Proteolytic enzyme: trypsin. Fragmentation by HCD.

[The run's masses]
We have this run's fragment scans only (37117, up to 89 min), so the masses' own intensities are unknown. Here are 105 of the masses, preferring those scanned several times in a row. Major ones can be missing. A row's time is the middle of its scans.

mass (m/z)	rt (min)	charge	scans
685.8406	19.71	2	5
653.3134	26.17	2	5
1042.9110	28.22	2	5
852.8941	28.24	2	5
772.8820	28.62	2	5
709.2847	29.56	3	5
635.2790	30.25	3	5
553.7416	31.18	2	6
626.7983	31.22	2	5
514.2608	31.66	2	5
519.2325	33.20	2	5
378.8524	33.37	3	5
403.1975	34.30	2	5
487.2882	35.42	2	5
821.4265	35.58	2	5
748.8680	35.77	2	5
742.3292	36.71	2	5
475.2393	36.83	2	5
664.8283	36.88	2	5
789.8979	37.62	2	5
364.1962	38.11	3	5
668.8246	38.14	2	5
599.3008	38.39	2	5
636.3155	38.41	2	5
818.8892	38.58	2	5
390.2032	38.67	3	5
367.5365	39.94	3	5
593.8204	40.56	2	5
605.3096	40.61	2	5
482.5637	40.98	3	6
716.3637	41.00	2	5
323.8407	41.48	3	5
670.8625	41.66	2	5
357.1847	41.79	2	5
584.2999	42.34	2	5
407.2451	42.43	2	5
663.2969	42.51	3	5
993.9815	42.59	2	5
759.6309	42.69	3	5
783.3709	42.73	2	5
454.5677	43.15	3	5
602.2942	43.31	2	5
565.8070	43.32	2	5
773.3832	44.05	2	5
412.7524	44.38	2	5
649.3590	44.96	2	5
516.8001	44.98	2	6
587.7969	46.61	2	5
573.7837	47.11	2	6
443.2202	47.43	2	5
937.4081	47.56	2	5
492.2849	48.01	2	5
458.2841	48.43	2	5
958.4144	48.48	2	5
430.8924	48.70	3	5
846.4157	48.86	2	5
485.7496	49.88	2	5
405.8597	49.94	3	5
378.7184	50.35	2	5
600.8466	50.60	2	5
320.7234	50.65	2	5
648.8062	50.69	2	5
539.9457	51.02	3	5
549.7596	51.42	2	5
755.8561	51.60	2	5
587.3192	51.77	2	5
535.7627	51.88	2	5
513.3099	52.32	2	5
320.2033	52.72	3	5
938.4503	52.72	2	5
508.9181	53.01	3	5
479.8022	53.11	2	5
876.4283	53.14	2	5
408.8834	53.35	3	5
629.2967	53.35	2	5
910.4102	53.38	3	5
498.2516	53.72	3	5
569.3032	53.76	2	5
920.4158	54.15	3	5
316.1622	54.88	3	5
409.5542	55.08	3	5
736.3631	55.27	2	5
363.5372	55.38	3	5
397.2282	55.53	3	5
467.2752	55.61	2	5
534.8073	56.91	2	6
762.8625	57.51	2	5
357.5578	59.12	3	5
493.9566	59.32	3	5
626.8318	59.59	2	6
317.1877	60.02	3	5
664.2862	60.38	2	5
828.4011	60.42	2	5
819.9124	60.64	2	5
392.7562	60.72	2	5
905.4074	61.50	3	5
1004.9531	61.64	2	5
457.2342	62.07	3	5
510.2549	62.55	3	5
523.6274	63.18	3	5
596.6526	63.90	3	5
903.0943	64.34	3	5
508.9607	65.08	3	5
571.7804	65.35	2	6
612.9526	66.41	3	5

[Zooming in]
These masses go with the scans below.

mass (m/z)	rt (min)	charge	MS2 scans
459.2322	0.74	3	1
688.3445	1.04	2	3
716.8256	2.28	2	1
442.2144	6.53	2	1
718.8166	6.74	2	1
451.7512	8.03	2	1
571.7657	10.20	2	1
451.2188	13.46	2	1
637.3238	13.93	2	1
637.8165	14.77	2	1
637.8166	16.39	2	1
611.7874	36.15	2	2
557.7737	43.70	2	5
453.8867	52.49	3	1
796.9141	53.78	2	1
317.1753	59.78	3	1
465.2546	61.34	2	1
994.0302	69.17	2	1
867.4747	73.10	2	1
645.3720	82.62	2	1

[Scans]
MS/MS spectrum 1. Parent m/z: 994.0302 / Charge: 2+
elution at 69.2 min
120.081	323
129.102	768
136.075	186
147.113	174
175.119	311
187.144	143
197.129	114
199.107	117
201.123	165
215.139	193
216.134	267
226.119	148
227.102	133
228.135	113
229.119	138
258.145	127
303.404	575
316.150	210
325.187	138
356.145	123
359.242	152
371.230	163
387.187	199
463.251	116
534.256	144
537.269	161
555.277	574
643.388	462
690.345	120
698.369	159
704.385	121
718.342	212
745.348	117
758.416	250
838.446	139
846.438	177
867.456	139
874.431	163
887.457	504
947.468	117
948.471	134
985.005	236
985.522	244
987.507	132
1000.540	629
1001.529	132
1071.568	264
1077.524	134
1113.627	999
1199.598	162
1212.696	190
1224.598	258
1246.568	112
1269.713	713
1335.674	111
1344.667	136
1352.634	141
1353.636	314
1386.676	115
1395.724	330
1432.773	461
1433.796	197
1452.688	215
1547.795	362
Peptide: [-17.0265]-QISKDYGVLLEDQGVALR 99%
Peak assignments: 136.075 [Imm-Y], 175.119 [y(1)], 197.129 [a(2)], 201.123 [int. IS], 216.134 [int. SK], 228.135 [int. GVA], 359.242 [y(3)], 537.269 [b(5)-H2O], 555.277 [b(5)], 643.388 [y(6)], 690.345 [a(6)], 718.342 [b(6)], 758.416 [y(7)], 838.446 [y(15) 2+], 846.438 [a(8)], 874.431 [b(8)], 887.457 [y(8)], 985.522 [precursor-NH3 2+], 987.507 [b(9)], 1000.540 [y(9)], 1113.627 [y(10)], 1212.696 [y(11)], 1269.713 [y(12)], 1344.667 [b(12)], 1432.773 [y(13)], 1547.795 [y(14)]

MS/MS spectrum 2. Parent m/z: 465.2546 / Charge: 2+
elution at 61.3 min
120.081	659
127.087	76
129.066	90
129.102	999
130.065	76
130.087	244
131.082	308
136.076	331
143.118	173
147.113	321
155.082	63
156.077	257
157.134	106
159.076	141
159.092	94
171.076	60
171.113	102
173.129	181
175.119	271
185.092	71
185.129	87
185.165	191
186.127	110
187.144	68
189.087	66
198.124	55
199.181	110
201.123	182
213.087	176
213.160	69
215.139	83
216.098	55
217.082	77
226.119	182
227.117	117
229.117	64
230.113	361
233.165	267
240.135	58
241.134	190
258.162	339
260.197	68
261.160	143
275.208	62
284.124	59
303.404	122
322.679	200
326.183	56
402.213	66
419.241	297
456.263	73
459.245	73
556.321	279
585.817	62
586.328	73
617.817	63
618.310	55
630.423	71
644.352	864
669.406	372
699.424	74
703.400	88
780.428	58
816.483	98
Peptide: not identified

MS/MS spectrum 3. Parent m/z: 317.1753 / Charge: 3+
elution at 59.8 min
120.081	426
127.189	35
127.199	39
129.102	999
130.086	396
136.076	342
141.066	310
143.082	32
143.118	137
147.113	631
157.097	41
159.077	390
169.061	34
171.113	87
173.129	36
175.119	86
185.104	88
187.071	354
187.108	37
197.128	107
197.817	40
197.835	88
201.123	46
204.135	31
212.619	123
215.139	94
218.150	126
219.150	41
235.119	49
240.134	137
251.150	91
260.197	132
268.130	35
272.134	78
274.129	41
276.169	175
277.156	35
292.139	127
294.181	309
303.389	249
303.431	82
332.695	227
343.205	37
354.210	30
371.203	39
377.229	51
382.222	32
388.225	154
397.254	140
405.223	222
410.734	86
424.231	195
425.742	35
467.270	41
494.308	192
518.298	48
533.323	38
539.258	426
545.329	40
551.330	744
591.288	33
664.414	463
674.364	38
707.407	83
Peptide: EGVRDVFK 95%
Peak assignments: 120.081 [Imm-F], 129.102 [y(1)-H2O], 130.086 [y(1)-NH3], 147.113 [y(1)], 159.077 [a(2)], 169.061 [b(2)-H2O], 187.071 [b(2)], 197.128 [y(3) 2+], 212.619 [b(4)-H2O 2+], 268.130 [b(3)-H2O], 276.169 [y(2)-H2O], 277.156 [y(2)-NH3], 294.181 [y(2)], 332.695 [y(5) 2+], 371.203 [int. VRD], 382.222 [y(6) 2+], 410.734 [y(7) 2+], 424.231 [b(4)-H2O], 539.258 [b(5)-H2O]
Probable co-eluting peptide: VGEIGPHLK, 3+, precursor 317.19. Ions: 157.097 [b(2)], 260.197 [y(2)], 397.254 [y(3)], 494.308 [y(4)], 551.330 [y(5)], 664.414 [y(6)]

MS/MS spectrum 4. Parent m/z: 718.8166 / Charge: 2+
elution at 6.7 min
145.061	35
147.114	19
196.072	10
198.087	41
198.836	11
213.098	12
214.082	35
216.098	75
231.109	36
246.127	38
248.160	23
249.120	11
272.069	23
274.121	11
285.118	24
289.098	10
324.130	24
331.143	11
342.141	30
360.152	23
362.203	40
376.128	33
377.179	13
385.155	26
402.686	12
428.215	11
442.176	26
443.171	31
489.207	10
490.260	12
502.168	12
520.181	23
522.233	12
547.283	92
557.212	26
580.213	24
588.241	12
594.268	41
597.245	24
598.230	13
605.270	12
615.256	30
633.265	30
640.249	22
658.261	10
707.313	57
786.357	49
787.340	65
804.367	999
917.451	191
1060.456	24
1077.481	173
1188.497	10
Peptide: GSSQC[+57.0215]LPC[+57.0215]GQNTK 99%
Peak assignments: 145.061 [b(2)], 147.114 [y(1)], 198.087 [int. SQ-H2O], 214.082 [b(3)-H2O], 216.098 [int. SQ], 246.127 [int. C[+57.0215]L-CO], 248.160 [y(2)], 274.121 [int. C[+57.0215]L], 289.098 [int. QC[+57.0215]], 342.141 [b(4)-H2O], 360.152 [b(4)], 362.203 [y(3)], 376.128 [int. SQC[+57.0215]], 402.686 [y(7) 2+], 443.171 [int. PC[+57.0215]GQ], 490.260 [y(4)], 502.168 [b(5)-H2O], 520.181 [b(5)], 547.283 [y(5)], 557.212 [int. PC[+57.0215]GQN], 594.268 [y(10)-H2O 2+], 605.270 [a(6)], 615.256 [b(6)-H2O], 633.265 [b(6)], 658.261 [int. PC[+57.0215]GQNT], 707.313 [y(6)], 786.357 [y(7)-H2O], 787.340 [y(7)-NH3], 804.367 [y(7)], 917.451 [y(8)], 1060.456 [y(9)-NH3], 1077.481 [y(9)]

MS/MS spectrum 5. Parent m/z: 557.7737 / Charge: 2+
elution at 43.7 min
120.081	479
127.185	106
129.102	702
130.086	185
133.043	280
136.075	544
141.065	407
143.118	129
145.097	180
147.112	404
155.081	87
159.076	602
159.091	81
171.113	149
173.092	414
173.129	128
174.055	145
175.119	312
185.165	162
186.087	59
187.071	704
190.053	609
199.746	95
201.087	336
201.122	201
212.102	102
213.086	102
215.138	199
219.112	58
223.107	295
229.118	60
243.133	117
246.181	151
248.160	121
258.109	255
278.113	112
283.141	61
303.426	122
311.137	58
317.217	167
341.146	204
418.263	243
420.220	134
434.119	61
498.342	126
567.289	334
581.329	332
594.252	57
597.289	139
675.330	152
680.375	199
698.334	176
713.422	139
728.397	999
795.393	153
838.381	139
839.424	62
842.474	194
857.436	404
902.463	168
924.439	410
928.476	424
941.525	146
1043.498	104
Peptide: ADAEFYTAVK 99%
Peak assignments: 120.081 [Imm-F], 129.102 [y(1)-H2O], 130.086 [y(1)-NH3], 136.075 [Imm-Y], 143.118 [int. AV-CO], 145.097 [int. TA-CO], 147.112 [y(1)], 155.081 [int. TA-H2O], 159.076 [a(2)], 171.113 [int. AV], 173.092 [int. TA], 187.071 [b(2)], 201.087 [int. AE], 246.181 [y(2)], 258.109 [b(3)], 283.141 [int. FY-CO], 311.137 [int. FY], 317.217 [y(3)], 418.263 [y(4)], 420.220 [y(7)-H2O 2+], 581.329 [y(5)], 728.397 [y(6)], 839.424 [y(7)-H2O], 857.436 [y(7)], 928.476 [y(8)], 1043.498 [y(9)]

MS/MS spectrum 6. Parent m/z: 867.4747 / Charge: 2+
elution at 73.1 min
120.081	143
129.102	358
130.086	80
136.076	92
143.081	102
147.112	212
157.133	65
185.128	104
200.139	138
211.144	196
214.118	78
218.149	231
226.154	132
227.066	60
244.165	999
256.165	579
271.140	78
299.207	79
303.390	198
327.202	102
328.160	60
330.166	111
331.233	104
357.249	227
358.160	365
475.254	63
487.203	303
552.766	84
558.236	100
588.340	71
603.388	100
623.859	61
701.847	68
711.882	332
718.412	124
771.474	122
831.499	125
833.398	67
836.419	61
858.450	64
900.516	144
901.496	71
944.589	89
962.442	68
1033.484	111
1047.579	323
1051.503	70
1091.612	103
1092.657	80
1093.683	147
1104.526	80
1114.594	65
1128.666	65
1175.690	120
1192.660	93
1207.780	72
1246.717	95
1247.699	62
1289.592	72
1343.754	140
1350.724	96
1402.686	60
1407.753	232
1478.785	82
Peptide: AALAGGTTM[+15.9949]IIDFVIPK 90%
Peak assignments: 120.081 [Imm-F], 129.102 [y(1)-H2O], 130.086 [y(1)-NH3], 143.081 [b(2)], 147.112 [y(1)], 226.154 [y(2)-H2O], 244.165 [y(2)], 256.165 [b(3)], 299.207 [a(4)], 327.202 [b(4)], 357.249 [y(3)], 475.254 [int. TM[+15.9949]II], 603.388 [y(5)], 718.412 [y(6)], 831.499 [y(7)], 1091.612 [y(9)], 1128.666 [y(10)-CH4SO], 1192.660 [y(10)], 1343.754 [y(13)-CH4SO], 1350.724 [y(12)], 1407.753 [y(13)], 1478.785 [y(14)]

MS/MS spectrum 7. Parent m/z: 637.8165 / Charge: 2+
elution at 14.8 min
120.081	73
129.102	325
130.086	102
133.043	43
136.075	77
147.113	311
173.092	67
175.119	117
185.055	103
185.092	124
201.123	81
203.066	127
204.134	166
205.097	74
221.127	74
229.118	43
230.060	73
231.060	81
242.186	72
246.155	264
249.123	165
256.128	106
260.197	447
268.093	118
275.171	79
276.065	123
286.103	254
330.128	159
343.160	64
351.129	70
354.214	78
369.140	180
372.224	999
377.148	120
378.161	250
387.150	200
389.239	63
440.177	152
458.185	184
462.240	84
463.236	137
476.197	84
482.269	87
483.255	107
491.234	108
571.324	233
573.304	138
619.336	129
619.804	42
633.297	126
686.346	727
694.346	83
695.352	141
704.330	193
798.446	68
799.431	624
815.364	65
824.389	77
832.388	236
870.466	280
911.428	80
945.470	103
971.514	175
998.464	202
Peptide: DSTTALN[+0.9840]AQPAGK 98%
Peak assignments: 129.102 [y(1)-H2O], 130.086 [y(1)-NH3], 147.113 [y(1)], 173.092 [int. TA], 185.055 [b(2)-H2O], 201.123 [int. LN[+0.9840]-CO], 203.066 [b(2)], 204.134 [y(2)], 229.118 [int. LN[+0.9840]], 275.171 [y(3)], 286.103 [b(3)-H2O], 354.214 [y(4)-H2O], 372.224 [y(4)], 387.150 [b(4)-H2O], 458.185 [b(5)-H2O], 476.197 [b(5)], 483.255 [y(5)-NH3], 571.324 [y(6)], 686.346 [y(7)], 799.431 [y(8)], 870.466 [y(9)], 971.514 [y(10)]

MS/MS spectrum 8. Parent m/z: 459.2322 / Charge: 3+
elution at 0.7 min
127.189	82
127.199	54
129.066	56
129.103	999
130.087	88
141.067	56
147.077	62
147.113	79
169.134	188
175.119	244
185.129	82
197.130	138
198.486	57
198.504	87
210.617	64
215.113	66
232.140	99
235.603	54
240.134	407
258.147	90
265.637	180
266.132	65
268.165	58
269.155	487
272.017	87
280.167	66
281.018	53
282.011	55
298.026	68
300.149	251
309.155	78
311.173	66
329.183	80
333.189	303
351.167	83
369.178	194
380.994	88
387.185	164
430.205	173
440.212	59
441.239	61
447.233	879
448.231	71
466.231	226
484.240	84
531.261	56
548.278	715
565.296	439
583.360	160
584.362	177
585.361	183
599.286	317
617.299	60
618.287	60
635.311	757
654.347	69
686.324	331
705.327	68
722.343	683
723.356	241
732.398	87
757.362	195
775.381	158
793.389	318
Peptide: EKEPVASSTNTGR 99%
Peak assignments: 169.134 [int. PV-CO], 175.119 [y(1)], 197.130 [int. PV], 215.113 [y(2)-NH3], 232.140 [y(2)], 240.134 [b(2)-H2O], 258.147 [b(2)], 265.637 [y(5)-H2O 2+], 266.132 [y(5)-NH3 2+], 268.165 [int. PVA], 309.155 [y(6)-H2O 2+], 333.189 [y(3)], 369.178 [b(3)-H2O], 387.185 [b(3)], 430.205 [y(4)-NH3], 447.233 [y(4)], 466.231 [b(4)-H2O], 484.240 [b(4)], 531.261 [y(5)-NH3], 548.278 [y(5)], 565.296 [b(5)-H2O], 617.299 [y(6)-H2O], 618.287 [y(6)-NH3], 635.311 [y(6)], 654.347 [b(6)], 705.327 [y(7)-NH3], 722.343 [y(7)], 775.381 [y(8)-H2O], 793.389 [y(8)]

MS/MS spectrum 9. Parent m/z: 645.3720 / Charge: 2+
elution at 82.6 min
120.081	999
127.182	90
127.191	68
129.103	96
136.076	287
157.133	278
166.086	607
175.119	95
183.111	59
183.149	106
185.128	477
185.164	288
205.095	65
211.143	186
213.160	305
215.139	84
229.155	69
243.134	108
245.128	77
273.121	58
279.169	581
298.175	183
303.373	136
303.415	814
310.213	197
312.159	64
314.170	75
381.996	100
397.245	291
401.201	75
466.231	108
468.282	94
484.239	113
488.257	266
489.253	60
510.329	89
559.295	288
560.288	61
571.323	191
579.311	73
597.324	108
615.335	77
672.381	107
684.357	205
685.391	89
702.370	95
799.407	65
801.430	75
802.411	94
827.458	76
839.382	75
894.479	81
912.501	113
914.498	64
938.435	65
Peptide: ALESTISPIVIF 99%
Peak assignments: 120.081 [Imm-F], 157.133 [a(2)], 166.086 [y(1)], 183.149 [int. PI-CO], 185.128 [b(2)], 185.164 [int. IV-CO], 211.143 [int. PI], 213.160 [int. IV], 215.139 [int. TI], 243.134 [int. LE], 279.169 [y(2)], 298.175 [int. ISP], 310.213 [int. PIV], 314.170 [b(3)], 397.245 [int. SPIV], 401.201 [b(4)], 484.239 [b(5)-H2O], 597.324 [b(6)-H2O], 615.335 [b(6)], 684.357 [b(7)-H2O], 702.370 [b(7)], 799.407 [b(8)], 894.479 [b(9)-H2O], 912.501 [b(9)]

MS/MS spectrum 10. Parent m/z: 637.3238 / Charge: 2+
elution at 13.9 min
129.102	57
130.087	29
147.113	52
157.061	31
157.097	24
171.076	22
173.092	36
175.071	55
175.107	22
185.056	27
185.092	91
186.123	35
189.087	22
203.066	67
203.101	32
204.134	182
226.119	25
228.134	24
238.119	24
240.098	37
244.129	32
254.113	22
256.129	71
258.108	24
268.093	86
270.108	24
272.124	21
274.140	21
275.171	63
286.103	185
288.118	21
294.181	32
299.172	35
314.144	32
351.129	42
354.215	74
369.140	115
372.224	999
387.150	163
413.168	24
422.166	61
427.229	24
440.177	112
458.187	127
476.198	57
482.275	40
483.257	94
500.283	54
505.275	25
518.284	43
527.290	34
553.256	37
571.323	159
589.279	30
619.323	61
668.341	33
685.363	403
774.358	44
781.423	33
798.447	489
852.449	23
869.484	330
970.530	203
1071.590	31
Relative to scan 7, the neutral mass is about 0.99 Da lighter. The peaks in common include that scan's b(2), b(5), y(1), y(2), y(3), y(4) and y(6). Moved by the same mass: scan 7's y(7) to 685.363, y(8) to 798.447, y(9) to 869.484, y(10) to 970.530.
Peptide: DSTTALNAQPAGK 99%
Peak assignments: 129.102 [y(1)-H2O], 130.087 [y(1)-NH3], 147.113 [y(1)], 171.076 [int. ST-H2O], 173.092 [int. TA], 175.071 [a(2)], 175.107 [int. TT-CO], 185.056 [b(2)-H2O], 185.092 [int. TT-H2O], 186.123 [y(2)-H2O], 189.087 [int. ST], 203.066 [b(2)], 203.101 [int. TT], 204.134 [y(2)], 226.119 [int. QP], 228.134 [int. LN], 256.129 [int. TTA-H2O], 274.140 [int. TTA], 275.171 [y(3)], 286.103 [b(3)-H2O], 299.172 [int. ALN], 314.144 [int. NAQ], 354.215 [y(4)-H2O], 372.224 [y(4)], 387.150 [b(4)-H2O], 427.229 [int. LNAQ], 458.187 [b(5)-H2O], 476.198 [b(5)], 483.257 [y(5)-NH3], 500.283 [y(5)], 527.290 [y(11)-H2O 2+], 571.323 [y(6)], 589.279 [b(6)], 668.341 [y(7)-NH3], 685.363 [y(7)], 774.358 [b(8)], 781.423 [y(8)-NH3], 798.447 [y(8)], 869.484 [y(9)], 970.530 [y(10)]

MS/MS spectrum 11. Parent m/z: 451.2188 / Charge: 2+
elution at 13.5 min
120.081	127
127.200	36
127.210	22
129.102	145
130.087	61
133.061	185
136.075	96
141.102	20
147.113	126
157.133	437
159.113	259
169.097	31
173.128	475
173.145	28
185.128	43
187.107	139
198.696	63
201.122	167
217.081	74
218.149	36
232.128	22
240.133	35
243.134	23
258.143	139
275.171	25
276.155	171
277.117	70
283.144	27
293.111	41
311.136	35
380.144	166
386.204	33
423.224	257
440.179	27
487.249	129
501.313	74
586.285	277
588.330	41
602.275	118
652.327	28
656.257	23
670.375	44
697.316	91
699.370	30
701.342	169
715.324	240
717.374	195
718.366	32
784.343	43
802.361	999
Peptide: VSEYFEK 99%
Peak assignments: 120.081 [Imm-F], 129.102 [y(1)-H2O], 130.087 [y(1)-NH3], 136.075 [Imm-Y], 147.113 [y(1)], 159.113 [a(2)], 169.097 [b(2)-H2O], 187.107 [b(2)], 217.081 [int. SE], 258.143 [y(2)-H2O], 276.155 [y(2)], 277.117 [int. FE], 283.144 [int. YF-CO], 293.111 [int. EY], 311.136 [int. YF], 380.144 [int. SEY], 423.224 [y(3)], 440.179 [int. EYF], 586.285 [y(4)], 697.316 [y(5)-H2O], 715.324 [y(5)], 784.343 [y(6)-H2O], 802.361 [y(6)]

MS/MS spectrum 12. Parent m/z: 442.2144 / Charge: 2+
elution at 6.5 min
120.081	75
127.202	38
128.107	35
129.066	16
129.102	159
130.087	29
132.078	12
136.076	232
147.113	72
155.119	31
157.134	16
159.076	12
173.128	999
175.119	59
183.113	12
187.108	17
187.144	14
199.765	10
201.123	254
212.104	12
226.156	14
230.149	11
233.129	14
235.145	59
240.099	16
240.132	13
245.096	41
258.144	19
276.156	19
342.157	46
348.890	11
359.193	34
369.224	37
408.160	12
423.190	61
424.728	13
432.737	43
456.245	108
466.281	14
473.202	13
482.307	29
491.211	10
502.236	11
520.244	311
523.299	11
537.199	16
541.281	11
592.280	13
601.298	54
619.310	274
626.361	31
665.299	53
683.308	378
Peptide: TVYPM[+15.9949]EK 98%
Peak assignments: 129.102 [y(1)-H2O], 130.087 [y(1)-NH3], 136.076 [Imm-Y], 147.113 [y(1)], 173.128 [a(2)], 183.113 [b(2)-H2O], 201.123 [b(2)], 245.096 [int. PM[+15.9949]], 258.144 [y(2)-H2O], 276.156 [y(2)], 342.157 [y(5) 2+], 359.193 [y(3)-CH4SO], 408.160 [int. YPM[+15.9949]], 423.190 [y(3)], 456.245 [y(4)-CH4SO], 502.236 [y(4)-H2O], 520.244 [y(4)], 537.199 [int. YPM[+15.9949]E], 619.310 [y(5)-CH4SO], 665.299 [y(5)-H2O], 683.308 [y(5)]

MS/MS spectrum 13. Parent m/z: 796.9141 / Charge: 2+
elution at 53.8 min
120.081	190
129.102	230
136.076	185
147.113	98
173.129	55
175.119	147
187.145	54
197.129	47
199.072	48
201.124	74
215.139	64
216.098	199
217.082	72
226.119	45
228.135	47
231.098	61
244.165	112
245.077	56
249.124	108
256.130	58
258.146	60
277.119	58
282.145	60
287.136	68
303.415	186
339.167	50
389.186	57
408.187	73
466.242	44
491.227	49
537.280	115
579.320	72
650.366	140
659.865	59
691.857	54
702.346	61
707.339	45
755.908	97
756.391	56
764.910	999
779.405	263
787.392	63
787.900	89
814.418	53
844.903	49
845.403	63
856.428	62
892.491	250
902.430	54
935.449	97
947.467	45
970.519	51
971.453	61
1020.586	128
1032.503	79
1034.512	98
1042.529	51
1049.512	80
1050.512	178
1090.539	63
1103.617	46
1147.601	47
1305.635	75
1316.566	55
Peptide: [-17.0265]-QVAGSM[+15.9949]KLELAQYR 90%
Peak assignments: 136.076 [Imm-Y], 175.119 [y(1)], 216.098 [int. AGS], 228.135 [int. VAG], 282.145 [b(3)], 339.167 [b(4)], 408.187 [b(5)-H2O], 466.242 [y(3)], 537.280 [y(4)], 650.366 [y(5)], 659.865 [y(12)-CH4SO 2+], 691.857 [y(12) 2+], 764.910 [precursor-CH4SO 2+], 779.405 [y(6)], 787.900 [precursor-H2O 2+], 814.418 [b(8)], 892.491 [y(7)], 1020.586 [y(8)], 1103.617 [y(9)-CH4SO]

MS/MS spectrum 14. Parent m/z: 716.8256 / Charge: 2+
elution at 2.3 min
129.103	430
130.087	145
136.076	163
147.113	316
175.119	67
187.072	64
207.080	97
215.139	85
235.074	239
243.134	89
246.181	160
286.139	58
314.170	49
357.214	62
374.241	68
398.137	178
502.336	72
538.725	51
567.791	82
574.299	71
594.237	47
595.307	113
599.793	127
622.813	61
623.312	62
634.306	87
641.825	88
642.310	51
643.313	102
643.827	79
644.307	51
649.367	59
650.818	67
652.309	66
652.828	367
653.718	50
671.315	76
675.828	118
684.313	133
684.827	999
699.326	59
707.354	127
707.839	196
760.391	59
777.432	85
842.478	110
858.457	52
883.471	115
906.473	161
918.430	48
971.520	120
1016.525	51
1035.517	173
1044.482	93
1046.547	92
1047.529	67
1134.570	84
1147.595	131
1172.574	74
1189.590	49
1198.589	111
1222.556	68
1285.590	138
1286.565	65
Peptide: M[+15.9949]SYEEQM[+15.9949]KQVK 99%
Peak assignments: 129.103 [y(1)-H2O], 130.087 [y(1)-NH3], 136.076 [Imm-Y], 147.113 [y(1)], 207.080 [a(2)], 235.074 [b(2)], 246.181 [y(2)], 357.214 [y(3)-NH3], 374.241 [y(3)], 398.137 [b(3)], 502.336 [y(4)], 567.791 [y(9)-CH4SO 2+], 594.237 [b(9) 2+], 599.793 [y(9) 2+], 634.306 [y(10)-H2O 2+], 643.313 [y(10) 2+], 649.367 [y(5)], 684.827 [precursor-CH4SO 2+], 760.391 [y(6)-NH3], 777.432 [y(6)], 842.478 [y(7)-CH4SO], 906.473 [y(7)], 971.520 [y(8)-CH4SO], 1035.517 [y(8)], 1198.589 [y(9)], 1285.590 [y(10)], 1286.565 [b(10)]

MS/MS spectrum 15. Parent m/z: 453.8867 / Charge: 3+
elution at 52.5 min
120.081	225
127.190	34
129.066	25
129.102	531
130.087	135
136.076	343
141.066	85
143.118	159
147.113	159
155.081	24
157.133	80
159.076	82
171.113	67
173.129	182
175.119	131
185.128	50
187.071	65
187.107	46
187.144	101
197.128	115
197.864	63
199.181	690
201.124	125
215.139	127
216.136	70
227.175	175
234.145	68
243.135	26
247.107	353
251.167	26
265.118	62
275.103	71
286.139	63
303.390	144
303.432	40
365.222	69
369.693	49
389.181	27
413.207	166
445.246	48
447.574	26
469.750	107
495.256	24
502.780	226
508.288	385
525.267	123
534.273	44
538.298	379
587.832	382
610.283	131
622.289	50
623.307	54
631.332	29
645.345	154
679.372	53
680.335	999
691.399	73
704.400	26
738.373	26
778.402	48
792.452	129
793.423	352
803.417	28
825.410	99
Peptide: EYELSKDNFSK 99%
Peak assignments: 120.081 [Imm-F], 129.102 [y(1)-H2O], 130.087 [y(1)-NH3], 136.076 [Imm-Y], 147.113 [y(1)], 216.136 [y(2)-H2O], 234.145 [y(2)], 265.118 [a(2)], 275.103 [b(2)-H2O], 369.693 [y(6) 2+], 413.207 [y(7) 2+], 469.750 [y(8) 2+], 495.256 [y(4)], 525.267 [y(9)-H2O 2+], 534.273 [y(9) 2+], 610.283 [y(5)], 738.373 [y(6)], 825.410 [y(7)]

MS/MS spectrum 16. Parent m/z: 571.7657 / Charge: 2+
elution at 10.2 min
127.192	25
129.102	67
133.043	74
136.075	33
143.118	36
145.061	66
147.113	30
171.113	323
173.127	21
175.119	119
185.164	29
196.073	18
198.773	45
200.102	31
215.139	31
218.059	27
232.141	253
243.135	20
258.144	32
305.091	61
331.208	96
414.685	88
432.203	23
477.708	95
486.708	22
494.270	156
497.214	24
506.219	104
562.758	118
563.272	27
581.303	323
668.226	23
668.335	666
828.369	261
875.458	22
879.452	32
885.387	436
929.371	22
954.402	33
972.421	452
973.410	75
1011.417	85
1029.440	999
Peptide: LGSGC[+57.0215]SSYVGR 99%
Peak assignments: 133.043 [Imm-C(cam)], 136.075 [Imm-Y], 143.118 [a(2)], 145.061 [int. GS], 171.113 [b(2)], 175.119 [y(1)], 218.059 [int. GC[+57.0215]], 232.141 [y(2)], 258.144 [b(3)], 305.091 [int. SGC[+57.0215]], 331.208 [y(3)], 414.685 [y(7) 2+], 477.708 [y(9)-H2O 2+], 486.708 [y(9) 2+], 494.270 [y(4)], 506.219 [y(10)-H2O 2+], 562.758 [precursor-H2O 2+], 581.303 [y(5)], 668.335 [y(6)], 828.369 [y(7)], 885.387 [y(8)], 954.402 [y(9)-H2O], 972.421 [y(9)], 1029.440 [y(10)]

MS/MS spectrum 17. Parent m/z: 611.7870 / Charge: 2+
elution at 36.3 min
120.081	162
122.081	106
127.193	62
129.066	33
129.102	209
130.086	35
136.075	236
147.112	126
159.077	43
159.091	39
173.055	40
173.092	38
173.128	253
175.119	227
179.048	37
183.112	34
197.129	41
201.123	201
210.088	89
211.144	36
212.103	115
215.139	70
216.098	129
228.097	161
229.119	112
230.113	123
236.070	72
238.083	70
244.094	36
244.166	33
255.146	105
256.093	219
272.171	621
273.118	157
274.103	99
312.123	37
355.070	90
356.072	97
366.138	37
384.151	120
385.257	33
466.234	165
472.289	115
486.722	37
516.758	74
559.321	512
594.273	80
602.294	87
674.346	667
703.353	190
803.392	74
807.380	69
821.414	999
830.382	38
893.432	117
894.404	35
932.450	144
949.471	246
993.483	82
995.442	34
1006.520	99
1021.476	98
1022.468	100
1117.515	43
Peptide: DGTQFDSSIPR 99%
Peak assignments: 120.081 [Imm-F], 159.077 [int. GT], 173.055 [b(2)], 173.128 [int. SI-CO], 175.119 [y(1)], 183.112 [int. SI-H2O], 201.123 [int. SI], 211.144 [int. IP], 212.103 [int. TQ-H2O], 230.113 [int. TQ], 255.146 [y(2)-NH3], 256.093 [b(3)-H2O], 272.171 [y(2)], 274.103 [b(3)], 384.151 [b(4)-H2O], 385.257 [y(3)], 466.234 [y(8)-H2O 2+], 472.289 [y(4)], 516.758 [y(9)-H2O 2+], 559.321 [y(5)], 674.346 [y(6)], 821.414 [y(7)], 932.450 [y(8)-NH3], 949.471 [y(8)]

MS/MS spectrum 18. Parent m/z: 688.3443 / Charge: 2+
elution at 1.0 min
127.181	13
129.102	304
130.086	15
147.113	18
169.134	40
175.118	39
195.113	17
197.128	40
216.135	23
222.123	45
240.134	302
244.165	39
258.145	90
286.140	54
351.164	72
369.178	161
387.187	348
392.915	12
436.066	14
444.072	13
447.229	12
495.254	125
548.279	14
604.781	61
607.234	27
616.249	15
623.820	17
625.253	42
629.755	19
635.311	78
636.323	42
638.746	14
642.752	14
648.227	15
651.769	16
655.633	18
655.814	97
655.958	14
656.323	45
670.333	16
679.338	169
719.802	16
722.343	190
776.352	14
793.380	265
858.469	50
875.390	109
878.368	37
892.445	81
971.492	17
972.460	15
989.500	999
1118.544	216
Same neutral mass as scan 8, in a different charge state and at about the same time. Shared peaks include scan 8's b(2), b(3), y(1), y(4), y(5), y(6), y(7) and y(8).
Peptide: EKEPVASSTNTGR 99%
Peak assignments: 169.134 [int. PV-CO], 175.118 [y(1)], 197.128 [int. PV], 240.134 [b(2)-H2O], 258.145 [b(2)], 369.178 [b(3)-H2O], 387.187 [b(3)], 447.229 [y(4)], 495.254 [y(10) 2+], 548.279 [y(5)], 623.820 [y(12) 2+], 635.311 [y(6)], 679.338 [precursor-H2O 2+], 722.343 [y(7)], 776.352 [y(8)-NH3], 793.380 [y(8)], 892.445 [y(9)], 971.492 [y(10)-H2O], 989.500 [y(10)], 1118.544 [y(11)]

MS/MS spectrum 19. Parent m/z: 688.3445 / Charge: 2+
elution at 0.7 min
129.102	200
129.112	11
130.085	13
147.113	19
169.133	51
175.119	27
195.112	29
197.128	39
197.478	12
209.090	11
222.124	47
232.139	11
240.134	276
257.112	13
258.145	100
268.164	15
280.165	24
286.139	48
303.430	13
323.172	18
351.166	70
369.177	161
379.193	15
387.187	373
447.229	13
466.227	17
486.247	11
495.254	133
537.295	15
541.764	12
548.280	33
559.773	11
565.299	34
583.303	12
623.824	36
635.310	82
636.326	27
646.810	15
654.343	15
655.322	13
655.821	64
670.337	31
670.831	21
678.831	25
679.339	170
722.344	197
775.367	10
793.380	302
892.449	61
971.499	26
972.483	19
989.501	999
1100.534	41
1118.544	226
Same neutral mass as scan 8, at another charge and at about the same time. The peaks in common include that scan's b(6), y(1), y(2), y(4), y(5), y(6), y(7) and y(8).
Peptide: EKEPVASSTNTGR 99%
Peak assignments: 129.112 [Imm-R], 169.133 [int. PV-CO], 175.119 [y(1)], 197.128 [int. PV], 232.139 [y(2)], 240.134 [b(2)-H2O], 258.145 [b(2)], 268.164 [int. PVA], 369.177 [b(3)-H2O], 387.187 [b(3)], 447.229 [y(4)], 466.227 [b(4)-H2O], 486.247 [y(10)-H2O 2+], 495.254 [y(10) 2+], 548.280 [y(5)], 559.773 [y(11) 2+], 565.299 [b(5)-H2O], 583.303 [b(5)], 623.824 [y(12) 2+], 635.310 [y(6)], 654.343 [b(6)], 679.339 [precursor-H2O 2+], 722.344 [y(7)], 775.367 [y(8)-H2O], 793.380 [y(8)], 892.449 [y(9)], 971.499 [y(10)-H2O], 972.483 [y(10)-NH3], 989.501 [y(10)], 1100.534 [y(11)-H2O], 1118.544 [y(11)]

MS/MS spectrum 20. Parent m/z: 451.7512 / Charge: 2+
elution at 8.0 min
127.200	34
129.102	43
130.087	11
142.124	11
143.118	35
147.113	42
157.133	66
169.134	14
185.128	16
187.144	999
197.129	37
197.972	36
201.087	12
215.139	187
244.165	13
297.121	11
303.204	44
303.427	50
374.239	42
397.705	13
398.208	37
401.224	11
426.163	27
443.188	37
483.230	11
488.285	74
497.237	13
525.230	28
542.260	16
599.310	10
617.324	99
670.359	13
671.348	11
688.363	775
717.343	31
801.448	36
Peptide: TLAENAGVK 99%
Peak assignments: 129.102 [y(1)-H2O], 130.087 [y(1)-NH3], 147.113 [y(1)], 157.133 [int. LA-CO], 185.128 [int. LA], 187.144 [a(2)], 197.129 [b(2)-H2O], 201.087 [int. AE], 215.139 [b(2)], 303.204 [y(3)], 374.239 [y(4)], 401.224 [y(8) 2+], 488.285 [y(5)], 599.310 [y(6)-H2O], 617.324 [y(6)], 670.359 [y(7)-H2O], 688.363 [y(7)], 801.448 [y(8)]

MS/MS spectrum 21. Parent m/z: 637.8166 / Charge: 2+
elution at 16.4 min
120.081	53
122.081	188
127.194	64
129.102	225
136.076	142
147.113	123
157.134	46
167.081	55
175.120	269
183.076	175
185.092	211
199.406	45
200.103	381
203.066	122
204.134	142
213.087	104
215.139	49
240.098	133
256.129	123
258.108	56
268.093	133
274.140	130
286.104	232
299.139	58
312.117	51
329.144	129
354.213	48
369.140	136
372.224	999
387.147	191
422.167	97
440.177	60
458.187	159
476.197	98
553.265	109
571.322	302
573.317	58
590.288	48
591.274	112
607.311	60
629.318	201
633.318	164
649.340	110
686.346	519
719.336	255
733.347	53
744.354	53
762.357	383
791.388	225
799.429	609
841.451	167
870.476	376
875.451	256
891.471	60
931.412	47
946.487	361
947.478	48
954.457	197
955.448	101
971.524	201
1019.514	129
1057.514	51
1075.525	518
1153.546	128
Same precursor as scan 7, but 2 min later. Recurring here: scan 7's y(1), y(2), y(4), y(6), y(7), y(8), y(9) and y(10).
Peptide: DSTTALN[+0.9840]AQPAGK 98%
Peak assignments: 129.102 [y(1)-H2O], 147.113 [y(1)], 203.066 [b(2)], 204.134 [y(2)], 256.129 [int. TTA-H2O], 274.140 [int. TTA], 286.104 [b(3)-H2O], 354.213 [y(4)-H2O], 372.224 [y(4)], 387.147 [b(4)-H2O], 458.187 [b(5)-H2O], 476.197 [b(5)], 571.322 [y(6)], 686.346 [y(7)], 799.429 [y(8)], 870.476 [y(9)], 971.524 [y(10)]

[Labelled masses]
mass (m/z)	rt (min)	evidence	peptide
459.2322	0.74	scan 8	EKEPVASSTNTGR
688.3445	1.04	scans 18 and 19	EKEPVASSTNTGR
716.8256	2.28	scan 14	M[+15.9949]SYEEQM[+15.9949]KQVK
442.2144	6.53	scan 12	TVYPM[+15.9949]EK
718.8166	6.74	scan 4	GSSQC[+57.0215]LPC[+57.0215]GQNTK
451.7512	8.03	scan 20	TLAENAGVK
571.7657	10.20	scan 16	LGSGC[+57.0215]SSYVGR
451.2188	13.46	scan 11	VSEYFEK
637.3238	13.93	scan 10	DSTTALNAQPAGK
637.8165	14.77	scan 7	DSTTALN[+0.9840]AQPAGK
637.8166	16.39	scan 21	DSTTALN[+0.9840]AQPAGK
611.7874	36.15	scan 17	DGTQFDSSIPR
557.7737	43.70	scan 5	ADAEFYTAVK
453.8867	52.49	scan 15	EYELSKDNFSK
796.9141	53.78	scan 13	[-17.0265]-QVAGSM[+15.9949]KLELAQYR
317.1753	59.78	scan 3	EGVRDVFK
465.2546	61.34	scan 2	unlabelled
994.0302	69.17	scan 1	[-17.0265]-QISKDYGVLLEDQGVALR
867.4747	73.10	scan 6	AALAGGTTM[+15.9949]IIDFVIPK
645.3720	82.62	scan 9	ALESTISPIVIF